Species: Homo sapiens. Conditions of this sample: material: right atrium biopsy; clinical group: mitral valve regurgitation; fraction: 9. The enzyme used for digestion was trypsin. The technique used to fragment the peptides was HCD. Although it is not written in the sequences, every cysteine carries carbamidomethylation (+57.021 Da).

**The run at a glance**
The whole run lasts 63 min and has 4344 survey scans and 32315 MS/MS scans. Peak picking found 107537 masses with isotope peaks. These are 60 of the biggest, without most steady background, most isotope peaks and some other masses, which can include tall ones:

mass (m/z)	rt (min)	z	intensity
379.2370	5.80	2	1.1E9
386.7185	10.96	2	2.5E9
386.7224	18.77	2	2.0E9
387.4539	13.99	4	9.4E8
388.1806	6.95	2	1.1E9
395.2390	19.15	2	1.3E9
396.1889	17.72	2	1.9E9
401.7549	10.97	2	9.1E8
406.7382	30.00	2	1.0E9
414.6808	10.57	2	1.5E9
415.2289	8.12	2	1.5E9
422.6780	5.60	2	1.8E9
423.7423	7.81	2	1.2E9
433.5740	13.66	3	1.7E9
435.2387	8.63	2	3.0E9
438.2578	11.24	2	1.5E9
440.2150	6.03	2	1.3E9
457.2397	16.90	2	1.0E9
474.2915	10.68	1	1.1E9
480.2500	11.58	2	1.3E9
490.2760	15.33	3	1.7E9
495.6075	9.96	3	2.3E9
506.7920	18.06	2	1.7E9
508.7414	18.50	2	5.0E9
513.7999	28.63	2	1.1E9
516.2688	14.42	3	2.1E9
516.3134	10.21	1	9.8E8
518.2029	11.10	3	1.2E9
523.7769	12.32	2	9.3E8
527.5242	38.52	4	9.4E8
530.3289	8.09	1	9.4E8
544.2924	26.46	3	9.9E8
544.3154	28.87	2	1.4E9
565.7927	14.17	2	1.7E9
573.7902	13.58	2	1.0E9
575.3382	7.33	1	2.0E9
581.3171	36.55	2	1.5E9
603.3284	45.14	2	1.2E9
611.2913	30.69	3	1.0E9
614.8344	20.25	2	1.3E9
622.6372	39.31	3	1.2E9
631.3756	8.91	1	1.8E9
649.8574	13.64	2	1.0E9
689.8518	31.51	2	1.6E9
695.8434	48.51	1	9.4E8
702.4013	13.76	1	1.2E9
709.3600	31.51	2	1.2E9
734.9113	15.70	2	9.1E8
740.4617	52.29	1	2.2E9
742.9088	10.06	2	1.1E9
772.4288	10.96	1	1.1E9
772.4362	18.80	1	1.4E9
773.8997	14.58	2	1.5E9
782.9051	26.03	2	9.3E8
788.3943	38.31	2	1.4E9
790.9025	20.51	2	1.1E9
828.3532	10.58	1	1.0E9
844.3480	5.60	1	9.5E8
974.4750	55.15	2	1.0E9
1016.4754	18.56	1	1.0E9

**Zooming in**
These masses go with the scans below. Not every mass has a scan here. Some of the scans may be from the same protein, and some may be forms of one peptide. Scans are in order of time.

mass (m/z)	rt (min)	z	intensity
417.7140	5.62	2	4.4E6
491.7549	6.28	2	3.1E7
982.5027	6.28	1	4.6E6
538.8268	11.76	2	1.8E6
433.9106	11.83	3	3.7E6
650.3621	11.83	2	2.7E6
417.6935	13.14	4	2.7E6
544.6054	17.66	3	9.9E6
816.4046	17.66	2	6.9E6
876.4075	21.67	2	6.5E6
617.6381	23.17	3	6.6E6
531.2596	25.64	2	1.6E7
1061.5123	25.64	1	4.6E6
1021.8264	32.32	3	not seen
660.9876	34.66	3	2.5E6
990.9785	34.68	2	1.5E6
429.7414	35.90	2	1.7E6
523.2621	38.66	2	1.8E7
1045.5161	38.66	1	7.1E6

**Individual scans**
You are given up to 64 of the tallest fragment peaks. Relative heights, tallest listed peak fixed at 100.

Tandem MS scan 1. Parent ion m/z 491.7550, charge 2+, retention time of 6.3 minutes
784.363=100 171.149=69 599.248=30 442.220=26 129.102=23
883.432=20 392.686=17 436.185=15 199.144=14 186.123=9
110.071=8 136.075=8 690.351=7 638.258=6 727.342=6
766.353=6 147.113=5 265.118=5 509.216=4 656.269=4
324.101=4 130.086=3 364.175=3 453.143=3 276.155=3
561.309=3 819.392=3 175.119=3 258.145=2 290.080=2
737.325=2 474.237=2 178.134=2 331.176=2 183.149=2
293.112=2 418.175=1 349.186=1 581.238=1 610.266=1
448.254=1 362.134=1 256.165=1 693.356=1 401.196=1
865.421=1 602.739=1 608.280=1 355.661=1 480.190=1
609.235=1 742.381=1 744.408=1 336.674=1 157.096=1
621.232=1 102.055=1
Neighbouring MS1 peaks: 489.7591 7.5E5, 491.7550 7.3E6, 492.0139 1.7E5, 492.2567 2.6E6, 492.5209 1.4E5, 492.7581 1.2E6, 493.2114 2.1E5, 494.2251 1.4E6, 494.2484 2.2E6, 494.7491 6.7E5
Marked peaks: y1+ +K = 147.11 | y2+ +E = 276.16 | y3+ +C = 436.19 | y4+ +Y = 599.25 | y5+ +K = 727.34 | y5++ = 364.18 | y6+ +G = 784.36 | y6++ = 392.69 | y7+ +V = 883.43 | y7++ = 442.22 | b2+ +VV = 199.14 | b3+ +G = 256.17 | y1-H2O+ = 129.10 | y1-NH3+ = 130.09 | y2-H2O+ = 258.15 | y3-H2O+ = 418.18 | y4-H2O+ = 581.24 | y5-NH3++ = 355.66 | y6-H2O+ = 766.35 | y7-H2O+ = 865.42 | a2+ = 171.15 | int. VG = 157.10 | int. GK = 186.12 | int. CE = 290.08 | int. YC = 324.10 | int. GKY = 349.19 | int. VGKY = 448.25 | int. YCE = 453.14 | int. GKYC = 509.22 | E immonium = 102.06 | Y immonium = 136.08
Candidate: VVGKYCEK - confident, 99%
From: Clathrin heavy chain 1 (CLTC, Q00610)

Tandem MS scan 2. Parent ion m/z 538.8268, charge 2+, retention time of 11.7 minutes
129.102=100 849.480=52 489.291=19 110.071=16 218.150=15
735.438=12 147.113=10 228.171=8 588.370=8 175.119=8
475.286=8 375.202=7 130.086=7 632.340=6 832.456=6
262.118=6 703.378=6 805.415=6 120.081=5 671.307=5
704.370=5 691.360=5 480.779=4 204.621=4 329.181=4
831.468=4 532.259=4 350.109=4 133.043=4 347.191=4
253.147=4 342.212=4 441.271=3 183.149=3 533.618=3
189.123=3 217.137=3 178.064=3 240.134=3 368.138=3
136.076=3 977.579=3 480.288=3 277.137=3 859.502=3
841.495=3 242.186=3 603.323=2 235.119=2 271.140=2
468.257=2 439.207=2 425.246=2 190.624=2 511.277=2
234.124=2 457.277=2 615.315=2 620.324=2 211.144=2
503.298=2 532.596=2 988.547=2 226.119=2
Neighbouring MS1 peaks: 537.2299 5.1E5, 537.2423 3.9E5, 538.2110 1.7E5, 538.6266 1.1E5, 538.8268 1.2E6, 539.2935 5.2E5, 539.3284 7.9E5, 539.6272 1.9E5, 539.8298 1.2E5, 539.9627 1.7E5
Marked peaks: y1+ +K = 147.11 | y2+ +A = 218.15 | y3+ +E = 347.19 | y4+ +K = 475.29 | y5+ +L = 588.37 | y6+ +F = 735.44 | y7+ +N = 849.48 | y7++ = 425.25 | y8+ +K = 977.58 | b2+ +VK = 228.17 | b3+ +N = 342.21 | b7+ = 859.50 | y1-H2O+ = 129.10 | y1-NH3+ = 130.09 | y3-H2O+ = 329.18 | y4-H2O+ = 457.28 | y7-H2O+ = 831.47 | y7-NH3+ = 832.46 | y8-H2O++ = 480.29 | y8-NH3++ = 480.78 | b2-NH3+ = 211.14 | b7-H2O+ = 841.50 | int. NF-CO = 234.12 | int. LK = 242.19 | int. NF = 262.12 | int. NFL = 375.20 | int. KNFL = 503.30 | F immonium = 120.08
Candidate: VKNFLKEAK - confident, 99%
From: Clathrin heavy chain 1 (CLTC, Q00610) (or a close relative)

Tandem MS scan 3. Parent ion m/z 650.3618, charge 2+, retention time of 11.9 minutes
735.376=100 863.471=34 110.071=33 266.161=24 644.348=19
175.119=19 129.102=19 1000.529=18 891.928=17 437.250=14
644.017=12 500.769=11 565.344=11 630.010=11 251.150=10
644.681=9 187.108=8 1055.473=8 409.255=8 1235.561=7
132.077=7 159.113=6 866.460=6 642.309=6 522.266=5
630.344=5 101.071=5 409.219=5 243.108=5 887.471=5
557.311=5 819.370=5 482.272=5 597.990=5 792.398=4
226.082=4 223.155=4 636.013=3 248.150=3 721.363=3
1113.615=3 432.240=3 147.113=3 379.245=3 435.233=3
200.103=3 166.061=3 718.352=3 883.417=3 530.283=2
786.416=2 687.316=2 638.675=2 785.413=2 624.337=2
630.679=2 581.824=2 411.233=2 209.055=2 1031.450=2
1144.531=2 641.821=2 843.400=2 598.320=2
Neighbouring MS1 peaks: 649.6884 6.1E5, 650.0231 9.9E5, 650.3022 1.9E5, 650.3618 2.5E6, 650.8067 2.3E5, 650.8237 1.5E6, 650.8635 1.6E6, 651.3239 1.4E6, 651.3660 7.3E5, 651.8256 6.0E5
Marked peaks: y1+ +R = 175.12 | y6+ = 735.38 | y7+ +K = 863.47 | y7++ = 432.24 | y8+ +H = 1000.53 | y8++ = 500.77 | y9+ +I = 1113.62 | y9++ = 557.31 | b2+ +SV = 187.11 | b4+ +IH = 437.25 | b5+ +K = 565.34 | y6-NH3+ = 718.35 | a2+ = 159.11 | a4+ = 409.26 | int. IH-CO = 223.16 | int. IH = 251.15 | int. HK = 266.16 | int. IHK = 379.25 | Q immonium = 101.07 | H immonium = 110.07
Candidate: SVIHKPFTQSR - confident, 99%
From: Ubiquitin carboxyl-terminal hydrolase 25 (USP25, Q9UHP3)
Apparently also in the isolation window: RLPDAHSDYAR [z=2] - y3+ = 409.22 | b4+ = 482.27 | y7+ = 819.37 | y9+ = 1031.45 | y10+ = 1144.53

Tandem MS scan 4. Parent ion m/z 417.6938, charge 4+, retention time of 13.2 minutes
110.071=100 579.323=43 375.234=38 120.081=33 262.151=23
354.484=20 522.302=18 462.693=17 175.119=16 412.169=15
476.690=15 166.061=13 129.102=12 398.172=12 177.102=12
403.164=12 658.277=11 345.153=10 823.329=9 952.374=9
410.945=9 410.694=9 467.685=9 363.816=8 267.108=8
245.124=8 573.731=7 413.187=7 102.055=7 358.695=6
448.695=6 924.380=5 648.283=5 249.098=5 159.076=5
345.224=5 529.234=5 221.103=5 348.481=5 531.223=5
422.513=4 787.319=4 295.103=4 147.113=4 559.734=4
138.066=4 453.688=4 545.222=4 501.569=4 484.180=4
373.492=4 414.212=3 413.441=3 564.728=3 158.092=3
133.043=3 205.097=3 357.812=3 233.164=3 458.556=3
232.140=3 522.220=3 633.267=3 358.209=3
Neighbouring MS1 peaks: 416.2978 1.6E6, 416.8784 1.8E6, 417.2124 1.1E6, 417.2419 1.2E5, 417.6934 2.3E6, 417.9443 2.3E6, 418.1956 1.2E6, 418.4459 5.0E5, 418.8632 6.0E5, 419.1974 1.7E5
Marked peaks: y1+ +R = 175.12 | y2+ +S = 262.15 | y3+ +I = 375.23 | y4+ +F = 522.30 | y5+ +G = 579.32 | y6++ +H = 358.70 | y11+++ = 458.56 | y12+++ +E = 501.57 | b1+ +(+27.99)-H = 166.06 | b2+ +E = 295.10 | b6+ = 823.33 | b6++ = 412.17 | b7+ +E = 952.37 | b7++ = 476.69 | b8++ +H = 545.22 | b8+++ = 363.82 | b9++ +G = 573.73 | y1-NH3+ = 158.09 | y2-NH3+ = 245.12 | y3-NH3+ = 358.21 | y7-H2O++ = 414.21 | b6-H2O++ = 403.16 | b7-H2O++ = 467.69 | b9-H2O++ = 564.73 | a1+ = 138.07 | a2+ = 267.11 | a7+ = 924.38 | p-H2O++++ = 413.19 | int. GF-CO = 177.10 | int. GF = 205.10 | int. ERQD = 529.23 | E immonium = 102.06 | H immonium = 110.07 | F immonium = 120.08 | p-H2O++++ isotope = 413.44
Candidate: (+27.99)-HEERQDEHGFISR - leaning, 80% / other - doubtful, 20%
From: Alpha-crystallin B chain (CRYAB, P02511), if the peptide is right

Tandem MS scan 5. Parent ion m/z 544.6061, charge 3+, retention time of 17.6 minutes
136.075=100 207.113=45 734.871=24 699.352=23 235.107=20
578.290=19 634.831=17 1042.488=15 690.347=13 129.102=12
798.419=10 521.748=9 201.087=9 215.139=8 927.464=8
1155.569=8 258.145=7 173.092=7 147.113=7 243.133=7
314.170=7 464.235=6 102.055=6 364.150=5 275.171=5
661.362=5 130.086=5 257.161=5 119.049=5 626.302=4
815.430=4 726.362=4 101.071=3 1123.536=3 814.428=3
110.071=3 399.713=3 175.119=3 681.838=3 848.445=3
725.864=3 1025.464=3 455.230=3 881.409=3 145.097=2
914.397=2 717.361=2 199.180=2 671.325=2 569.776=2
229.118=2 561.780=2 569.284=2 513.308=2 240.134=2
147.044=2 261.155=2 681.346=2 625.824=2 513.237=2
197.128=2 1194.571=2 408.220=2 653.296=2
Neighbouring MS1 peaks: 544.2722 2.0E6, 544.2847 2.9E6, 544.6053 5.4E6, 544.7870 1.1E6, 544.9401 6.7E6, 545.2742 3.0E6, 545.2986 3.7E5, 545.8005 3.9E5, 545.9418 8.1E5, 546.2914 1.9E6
Marked peaks: y1+ +K = 147.11 | y2+ +Q = 275.17 | y5+ +RTE = 661.36 | y6+ +H = 798.42 | y6++ = 399.71 | y7+ +E = 927.46 | y7++ = 464.24 | y8+ +D = 1042.49 | y8++ = 521.75 | y9+ +L = 1155.57 | y9++ = 578.29 | y10++ +L = 634.83 | y11++ +E = 699.35 | y12++ +A = 734.87 | b2+ +YA = 235.11 | b3+ +E = 364.15 | y1-H2O+ = 129.10 | y1-NH3+ = 130.09 | y2-H2O+ = 257.16 | y2-NH3+ = 258.15 | y7-H2O++ = 455.23 | y8-NH3+ = 1025.46 | y8-NH3++ = 513.24 | y9-H2O++ = 569.28 | y9-NH3++ = 569.78 | y10-H2O++ = 625.82 | y11-H2O++ = 690.35 | y12-H2O++ = 725.86 | y12-NH3++ = 726.36 | a2+ = 207.11 | int. AE-CO = 173.09 | int. AE = 201.09 | int. EL-CO = 215.14 | int. LD = 229.12 | int. EL = 243.13 | int. AEL = 314.17 | Q immonium = 101.07 | E immonium = 102.06 | H immonium = 110.07 | Y immonium = 136.08
Candidate: YAELLDEHRTEQK - confident, 99%
From: Beta-taxilin (TXLNB, Q8N3L3)

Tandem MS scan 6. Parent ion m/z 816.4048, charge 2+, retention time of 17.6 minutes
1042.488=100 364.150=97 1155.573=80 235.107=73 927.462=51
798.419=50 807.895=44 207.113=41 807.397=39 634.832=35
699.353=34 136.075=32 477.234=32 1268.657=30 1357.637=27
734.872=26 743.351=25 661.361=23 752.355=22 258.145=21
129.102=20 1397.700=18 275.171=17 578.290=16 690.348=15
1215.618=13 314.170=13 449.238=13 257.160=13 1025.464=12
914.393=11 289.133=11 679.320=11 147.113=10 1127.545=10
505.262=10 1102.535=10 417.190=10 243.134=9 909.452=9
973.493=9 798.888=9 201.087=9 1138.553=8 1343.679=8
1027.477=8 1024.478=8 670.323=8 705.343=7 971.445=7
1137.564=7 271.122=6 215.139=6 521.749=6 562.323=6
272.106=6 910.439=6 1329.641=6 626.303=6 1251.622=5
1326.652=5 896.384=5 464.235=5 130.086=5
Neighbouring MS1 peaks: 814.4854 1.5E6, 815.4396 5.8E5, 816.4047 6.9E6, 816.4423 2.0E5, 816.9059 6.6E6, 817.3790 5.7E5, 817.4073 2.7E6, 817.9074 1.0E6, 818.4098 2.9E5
The same neutral mass as scan 5, at another charge and at about the same time. Recurring here: that scan's y7++, y8+, y8++, y9+, y9++, y10++, y11++ and y12++.
Marked peaks: y1+ +K = 147.11 | y2+ +Q = 275.17 | y4+ +TE = 505.26 | y5+ +R = 661.36 | y6+ +H = 798.42 | y7+ +E = 927.46 | y7++ = 464.24 | y8+ +D = 1042.49 | y8++ = 521.75 | y9+ +L = 1155.57 | y9++ = 578.29 | y10+ +L = 1268.66 | y10++ = 634.83 | y11+ +E = 1397.70 | y11++ = 699.35 | y12++ +A = 734.87 | b2+ +YA = 235.11 | b3+ +E = 364.15 | b4+ +L = 477.23 | b6+ +LD = 705.34 | b8+ +EH = 971.45 | b9+ +R = 1127.55 | b11+ +TE = 1357.64 | b11++ = 679.32 | b12++ +Q = 743.35 | y1-H2O+ = 129.10 | y1-NH3+ = 130.09 | y2-H2O+ = 257.16 | y2-NH3+ = 258.15 | y7-H2O+ = 909.45 | y7-NH3+ = 910.44 | y8-H2O+ = 1024.48 | y8-NH3+ = 1025.46 | y9-H2O+ = 1137.56 | y9-NH3+ = 1138.55 | y10-NH3+ = 1251.62 | y11-H2O++ = 690.35 | b11-H2O++ = 670.32 | a2+ = 207.11 | a4+ = 449.24 | a11+ = 1329.64 | p-H2O++ = 807.40 | p-NH3++ = 807.90 | int. AE = 201.09 | int. EL-CO = 215.14 | int. EL = 243.13 | int. AEL = 314.17 | Y immonium = 136.08
Candidate: YAELLDEHRTEQK - confident, 99%
From: Beta-taxilin (TXLNB, Q8N3L3)

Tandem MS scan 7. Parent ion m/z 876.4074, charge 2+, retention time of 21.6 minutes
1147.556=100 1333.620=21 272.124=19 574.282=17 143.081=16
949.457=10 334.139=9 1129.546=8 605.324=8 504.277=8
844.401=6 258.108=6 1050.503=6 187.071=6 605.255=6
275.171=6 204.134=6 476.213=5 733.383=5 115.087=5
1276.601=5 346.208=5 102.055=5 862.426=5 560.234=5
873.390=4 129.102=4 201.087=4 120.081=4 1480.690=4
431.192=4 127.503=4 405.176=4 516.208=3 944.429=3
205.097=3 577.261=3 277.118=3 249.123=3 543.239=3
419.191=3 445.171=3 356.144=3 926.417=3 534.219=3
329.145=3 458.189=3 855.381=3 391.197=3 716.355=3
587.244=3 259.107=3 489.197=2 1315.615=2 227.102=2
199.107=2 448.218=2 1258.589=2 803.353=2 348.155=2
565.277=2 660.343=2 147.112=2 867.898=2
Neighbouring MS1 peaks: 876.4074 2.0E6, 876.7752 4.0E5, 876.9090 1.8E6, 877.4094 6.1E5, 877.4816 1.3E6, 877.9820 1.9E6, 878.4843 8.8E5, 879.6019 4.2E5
Marked peaks: y1+ +K = 147.11 | y2+ +G = 204.13 | y3+ +A = 275.17 | y4+ +A = 346.21 | y6+ +GT = 504.28 | y7+ +T = 605.32 | y8+ +Q = 733.38 | y9+ +E = 862.43 | y10+ +S = 949.46 | y11+ +T = 1050.50 | y12+ +P = 1147.56 | y12++ = 574.28 | y13+ +E = 1276.60 | y14+ +G = 1333.62 | y15+ +F = 1480.69 | b2+ +AA = 143.08 | b3+ +E = 272.12 | b4+ +F = 419.19 | b5+ +G = 476.21 | b6+ +E = 605.26 | b8+ +PT = 803.35 | y1-H2O+ = 129.10 | y8-NH3+ = 716.36 | y12-H2O+ = 1129.55 | y12-H2O++ = 565.28 | y13-H2O+ = 1258.59 | y14-H2O+ = 1315.62 | b6-H2O+ = 587.24 | a2+ = 115.09 | a4+ = 391.20 | a5+ = 448.22 | a6+ = 577.26 | p-NH3++ = 867.90 | int. GE = 187.07 | int. PT = 199.11 | int. AE = 201.09 | int. FG = 205.10 | int. EP = 227.10 | int. EF-CO = 249.12 | int. EQ = 258.11 | int. EF-H2O = 259.11 | int. EF = 277.12 | int. EFG = 334.14 | int. AEF = 348.16 | int. AEFG = 405.18 | int. FGEP = 431.19 | int. PTSEQ = 543.24 | E immonium = 102.06 | F immonium = 120.08
Candidate: AAEFGEPTSEQTGTAAGK - confident, 99%
From: Supervillin (SVIL, O95425)

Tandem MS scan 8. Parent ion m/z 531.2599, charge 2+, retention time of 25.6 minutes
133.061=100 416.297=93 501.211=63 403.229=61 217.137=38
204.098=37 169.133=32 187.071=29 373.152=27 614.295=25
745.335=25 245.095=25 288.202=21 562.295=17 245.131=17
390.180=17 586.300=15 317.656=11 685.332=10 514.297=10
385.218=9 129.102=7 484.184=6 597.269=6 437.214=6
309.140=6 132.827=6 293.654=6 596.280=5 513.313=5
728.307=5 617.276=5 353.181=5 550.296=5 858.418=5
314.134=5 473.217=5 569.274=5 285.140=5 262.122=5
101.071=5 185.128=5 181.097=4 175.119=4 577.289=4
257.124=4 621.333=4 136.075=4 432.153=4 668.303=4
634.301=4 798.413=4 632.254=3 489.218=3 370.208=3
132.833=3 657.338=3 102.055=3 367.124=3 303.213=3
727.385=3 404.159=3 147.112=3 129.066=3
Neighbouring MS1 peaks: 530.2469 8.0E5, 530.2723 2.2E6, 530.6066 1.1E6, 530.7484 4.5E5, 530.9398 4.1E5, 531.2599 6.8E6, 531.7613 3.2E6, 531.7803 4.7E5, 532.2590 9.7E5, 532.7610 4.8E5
Marked peaks: y1+ +N = 133.06 | y2+ +A = 204.10 | b2+ +LM = 245.13 | b4+ +PM(+15.99) = 489.22 | b5+ +Q = 617.28 | b6+ +Q = 745.34 | b7+ +I = 858.42 | y2-NH3+ = 187.07 | b6-NH3+ = 728.31 | a2+ = 217.14 | int. QQI = 370.21 | int. PM(+15.99)Q = 373.15 | int. M(+15.99)QQ = 404.16 | int. PM(+15.99)QQ = 501.21 | int. PM(+15.99)QQI = 614.30 | int. PM(+15.99)QQIA = 685.33 | Q immonium = 101.07
Candidate: LMPM(+15.99)QQIAN - confident, 99%
From: Succinyl-CoA:3-ketoacid coenzyme A transferase 1, mitochondrial (OXCT1, P55809)

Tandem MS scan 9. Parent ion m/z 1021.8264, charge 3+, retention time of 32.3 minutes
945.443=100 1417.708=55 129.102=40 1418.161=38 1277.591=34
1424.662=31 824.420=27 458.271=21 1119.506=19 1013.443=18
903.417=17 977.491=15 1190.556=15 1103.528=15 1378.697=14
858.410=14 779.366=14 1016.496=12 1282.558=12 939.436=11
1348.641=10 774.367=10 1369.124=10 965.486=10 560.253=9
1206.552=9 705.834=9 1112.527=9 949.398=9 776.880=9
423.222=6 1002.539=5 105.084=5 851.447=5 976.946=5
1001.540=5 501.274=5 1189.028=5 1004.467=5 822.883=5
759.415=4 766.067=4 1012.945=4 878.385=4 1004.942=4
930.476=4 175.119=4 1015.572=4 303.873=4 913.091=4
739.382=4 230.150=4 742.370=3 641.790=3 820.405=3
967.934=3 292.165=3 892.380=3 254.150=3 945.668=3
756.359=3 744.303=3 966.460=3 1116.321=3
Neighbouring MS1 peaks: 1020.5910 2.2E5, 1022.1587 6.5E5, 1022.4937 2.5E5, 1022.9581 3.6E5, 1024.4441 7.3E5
Marked peaks: y1+ +R = 175.12 | y4+ +SPV = 458.27 | y7+ +NSD = 774.37 | y8+ +E = 903.42 | y9+ +I = 1016.50 | y10+ +S = 1103.53 | y11+ +S = 1190.56 | y12+ +S = 1277.59 | y13+ +F = 1424.66 | y14++ +K = 776.88 | y15++ +Y = 858.41 | y17++ +TD = 966.46 | y22++ = 1206.55 | y25++ +PLD = 1369.12 | y25+++ = 913.09 | y26+++ +P = 945.44 | b2+ +TK = 230.15 | b13+ = 1348.64 | b14++ +Y = 756.36 | b15++ +K = 820.41 | int. PPLD = 423.22
Candidate: TKPPLDHNASATDYKFSSSIENSDSPVR - confident, 99%
From: Supervillin (SVIL, O95425)

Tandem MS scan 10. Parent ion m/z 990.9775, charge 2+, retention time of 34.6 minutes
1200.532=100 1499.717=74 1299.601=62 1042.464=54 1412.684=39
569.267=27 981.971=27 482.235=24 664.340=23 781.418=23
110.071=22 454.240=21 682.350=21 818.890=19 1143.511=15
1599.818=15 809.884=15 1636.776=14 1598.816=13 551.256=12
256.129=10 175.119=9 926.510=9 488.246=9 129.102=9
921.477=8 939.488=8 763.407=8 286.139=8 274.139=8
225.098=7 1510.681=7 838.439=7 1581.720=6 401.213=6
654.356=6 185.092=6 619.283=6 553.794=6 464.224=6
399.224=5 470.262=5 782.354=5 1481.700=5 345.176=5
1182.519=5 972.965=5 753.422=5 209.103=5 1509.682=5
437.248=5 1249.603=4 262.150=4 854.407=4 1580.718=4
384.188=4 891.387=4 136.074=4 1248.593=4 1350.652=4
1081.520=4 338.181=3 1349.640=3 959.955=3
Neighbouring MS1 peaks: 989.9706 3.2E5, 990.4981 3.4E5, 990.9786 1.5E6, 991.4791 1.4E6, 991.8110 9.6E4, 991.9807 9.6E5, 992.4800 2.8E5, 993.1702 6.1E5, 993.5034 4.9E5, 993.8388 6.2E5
Marked peaks: y1+ +R = 175.12 | y3+ +PE = 401.21 | y4+ +S = 488.25 | y5+ +M = 619.28 | y6+ +Y = 782.35 | y8+ +PY = 1042.46 | y9+ +T = 1143.51 | y10+ +G = 1200.53 | y11+ +V = 1299.60 | y12+ +L = 1412.68 | y13+ +S = 1499.72 | y14+ +H = 1636.78 | y14++ = 818.89 | y15++ +A = 854.41 | b3+ +TTA = 274.14 | b4+ +A = 345.18 | b5+ +H = 482.24 | b6+ +S = 569.27 | b7+ +L = 682.35 | b8+ +V = 781.42 | b9+ +G = 838.44 | b10+ +T = 939.49 | y3-NH3+ = 384.19 | y10-H2O+ = 1182.52 | y13-H2O+ = 1481.70 | y14-H2O++ = 809.88 | b2-H2O+ = 185.09 | b3-H2O+ = 256.13 | b5-H2O+ = 464.22 | b6-H2O+ = 551.26 | b7-H2O+ = 664.34 | b8-H2O+ = 763.41 | b10-H2O+ = 921.48 | a5+ = 454.24 | a7+ = 654.36 | a8+ = 753.42 | p-H2O++ = 981.97 | int. AH = 209.10 | int. HS = 225.10 | int. HSL = 338.18 | int. HSLV = 437.25 | H immonium = 110.07 | Y immonium = 136.07
Candidate: TTAAHSLVGTPYYMSPER - confident, 99%
From: Serine/threonine-protein kinase Nek7 (NEK7, Q8TDX7) (or a close relative)

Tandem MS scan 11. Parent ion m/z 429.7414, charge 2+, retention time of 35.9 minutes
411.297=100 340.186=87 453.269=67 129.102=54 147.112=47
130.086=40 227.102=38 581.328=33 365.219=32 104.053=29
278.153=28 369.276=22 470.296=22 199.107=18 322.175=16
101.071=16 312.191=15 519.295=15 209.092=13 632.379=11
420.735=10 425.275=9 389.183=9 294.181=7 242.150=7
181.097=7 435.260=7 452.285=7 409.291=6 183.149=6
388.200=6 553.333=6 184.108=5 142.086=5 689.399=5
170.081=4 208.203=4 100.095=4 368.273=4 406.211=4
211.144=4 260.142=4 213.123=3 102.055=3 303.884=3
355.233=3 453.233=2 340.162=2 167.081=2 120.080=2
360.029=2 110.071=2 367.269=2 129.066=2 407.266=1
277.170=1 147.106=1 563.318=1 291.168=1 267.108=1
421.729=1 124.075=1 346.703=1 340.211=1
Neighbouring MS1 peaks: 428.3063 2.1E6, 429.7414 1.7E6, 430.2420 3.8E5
Marked peaks: y1+ +K = 147.11 | y3+ +VC = 406.21 | y4+ +I = 519.30 | b2+ +PI = 211.14 | b3+ +E = 340.19 | b4+ +I = 453.27 | y1-H2O+ = 129.10 | y1-NH3+ = 130.09 | y3-H2O+ = 388.20 | y3-NH3+ = 389.18 | b3-H2O+ = 322.18 | b4-H2O+ = 435.26 | a2+ = 183.15 | a3+ = 312.19 | a4+ = 425.28 | p-H2O++ = 420.74 | E immonium = 102.06
Candidate: PIEIVCK - tentative, 45% / other - tentative, 55%
From: Acid-sensing ion channel 4 (ASIC4, Q96FT7), if the peptide is right

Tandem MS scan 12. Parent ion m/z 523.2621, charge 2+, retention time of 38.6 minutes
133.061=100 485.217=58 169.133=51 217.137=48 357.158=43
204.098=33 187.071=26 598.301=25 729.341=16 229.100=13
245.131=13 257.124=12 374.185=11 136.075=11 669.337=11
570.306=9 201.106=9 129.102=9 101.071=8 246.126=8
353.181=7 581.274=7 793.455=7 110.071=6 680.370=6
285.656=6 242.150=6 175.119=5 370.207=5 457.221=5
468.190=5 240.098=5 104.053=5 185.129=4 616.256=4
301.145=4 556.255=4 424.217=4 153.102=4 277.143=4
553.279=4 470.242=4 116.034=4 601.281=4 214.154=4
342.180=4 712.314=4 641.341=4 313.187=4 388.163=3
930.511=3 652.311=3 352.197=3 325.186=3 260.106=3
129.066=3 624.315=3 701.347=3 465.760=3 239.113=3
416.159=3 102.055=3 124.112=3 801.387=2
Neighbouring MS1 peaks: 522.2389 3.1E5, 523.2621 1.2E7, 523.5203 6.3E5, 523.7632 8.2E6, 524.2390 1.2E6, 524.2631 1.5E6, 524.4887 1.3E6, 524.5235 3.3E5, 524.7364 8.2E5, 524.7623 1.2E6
Relative to scan 8, the neutral mass is about 16.00 Da lighter. Recurring here: scan 8's b2+, y1+ and y2+. Moved by the same mass: that scan's b5+ to 601.28, b6+ to 729.34.
Marked peaks: y1+ +N = 133.06 | y2+ +A = 204.10 | y7+ = 801.39 | b2+ +LM = 245.13 | b3+ +P = 342.18 | b5+ +MQ = 601.28 | b6+ +Q = 729.34 | y1-NH3+ = 116.03 | y2-NH3+ = 187.07 | b6-NH3+ = 712.31 | a2+ = 217.14 | a6+ = 701.35 | int. QIA = 313.19 | int. PMQ = 357.16 | int. QQI = 370.21 | int. MQQ = 388.16 | int. PMQQ = 485.22 | int. PMQQI = 598.30 | int. PMQQIA = 669.34 | Q immonium = 101.07 | M immonium = 104.05
Candidate: LMPMQQIAN - confident, 99%
From: Succinyl-CoA:3-ketoacid coenzyme A transferase 1, mitochondrial (OXCT1, P55809)

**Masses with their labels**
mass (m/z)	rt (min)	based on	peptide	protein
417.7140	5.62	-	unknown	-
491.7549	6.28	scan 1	VVGKYCEK	CLTC
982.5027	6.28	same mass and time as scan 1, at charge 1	VVGKYCEK	CLTC
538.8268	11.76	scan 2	VKNFLKEAK	CLTC (or a close relative)
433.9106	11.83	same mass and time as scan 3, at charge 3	SVIHKPFTQSR	USP25
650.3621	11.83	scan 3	SVIHKPFTQSR	USP25
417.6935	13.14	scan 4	(+27.99)-HEERQDEHGFISR (uncertain)	CRYAB, if the peptide is right
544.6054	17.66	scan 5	YAELLDEHRTEQK	TXLNB
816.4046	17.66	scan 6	YAELLDEHRTEQK	TXLNB
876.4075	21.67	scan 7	AAEFGEPTSEQTGTAAGK	SVIL
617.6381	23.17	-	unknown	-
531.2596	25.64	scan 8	LMPM(+15.99)QQIAN	OXCT1
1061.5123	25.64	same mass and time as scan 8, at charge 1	LMPM(+15.99)QQIAN	OXCT1
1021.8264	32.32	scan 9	TKPPLDHNASATDYKFSSSIENSDSPVR	SVIL
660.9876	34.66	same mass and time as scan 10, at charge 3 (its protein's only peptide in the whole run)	TTAAHSLVGTPYYMSPER	NEK7 (or a close relative) (rests on one peptide)
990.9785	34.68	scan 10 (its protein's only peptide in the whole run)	TTAAHSLVGTPYYMSPER	NEK7 (or a close relative) (rests on one peptide)
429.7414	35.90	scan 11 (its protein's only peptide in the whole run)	PIEIVCK (only a guess)	ASIC4, if the peptide is right (rests on one peptide)
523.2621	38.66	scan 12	LMPMQQIAN	OXCT1
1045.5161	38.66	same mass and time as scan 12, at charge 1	LMPMQQIAN	OXCT1

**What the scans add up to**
- Scans 1 and 2: 2 peptides of Clathrin heavy chain 1 (CLTC, Q00610). These scans cover residues 759-767 and 904-911 of its 1675 residues. 1 of the peptides could also come from a close relative.
- Scans 7 and 9: 2 peptides of Supervillin (SVIL, O95425). These scans cover residues 896-923 and 1055-1072 of its 2214 residues.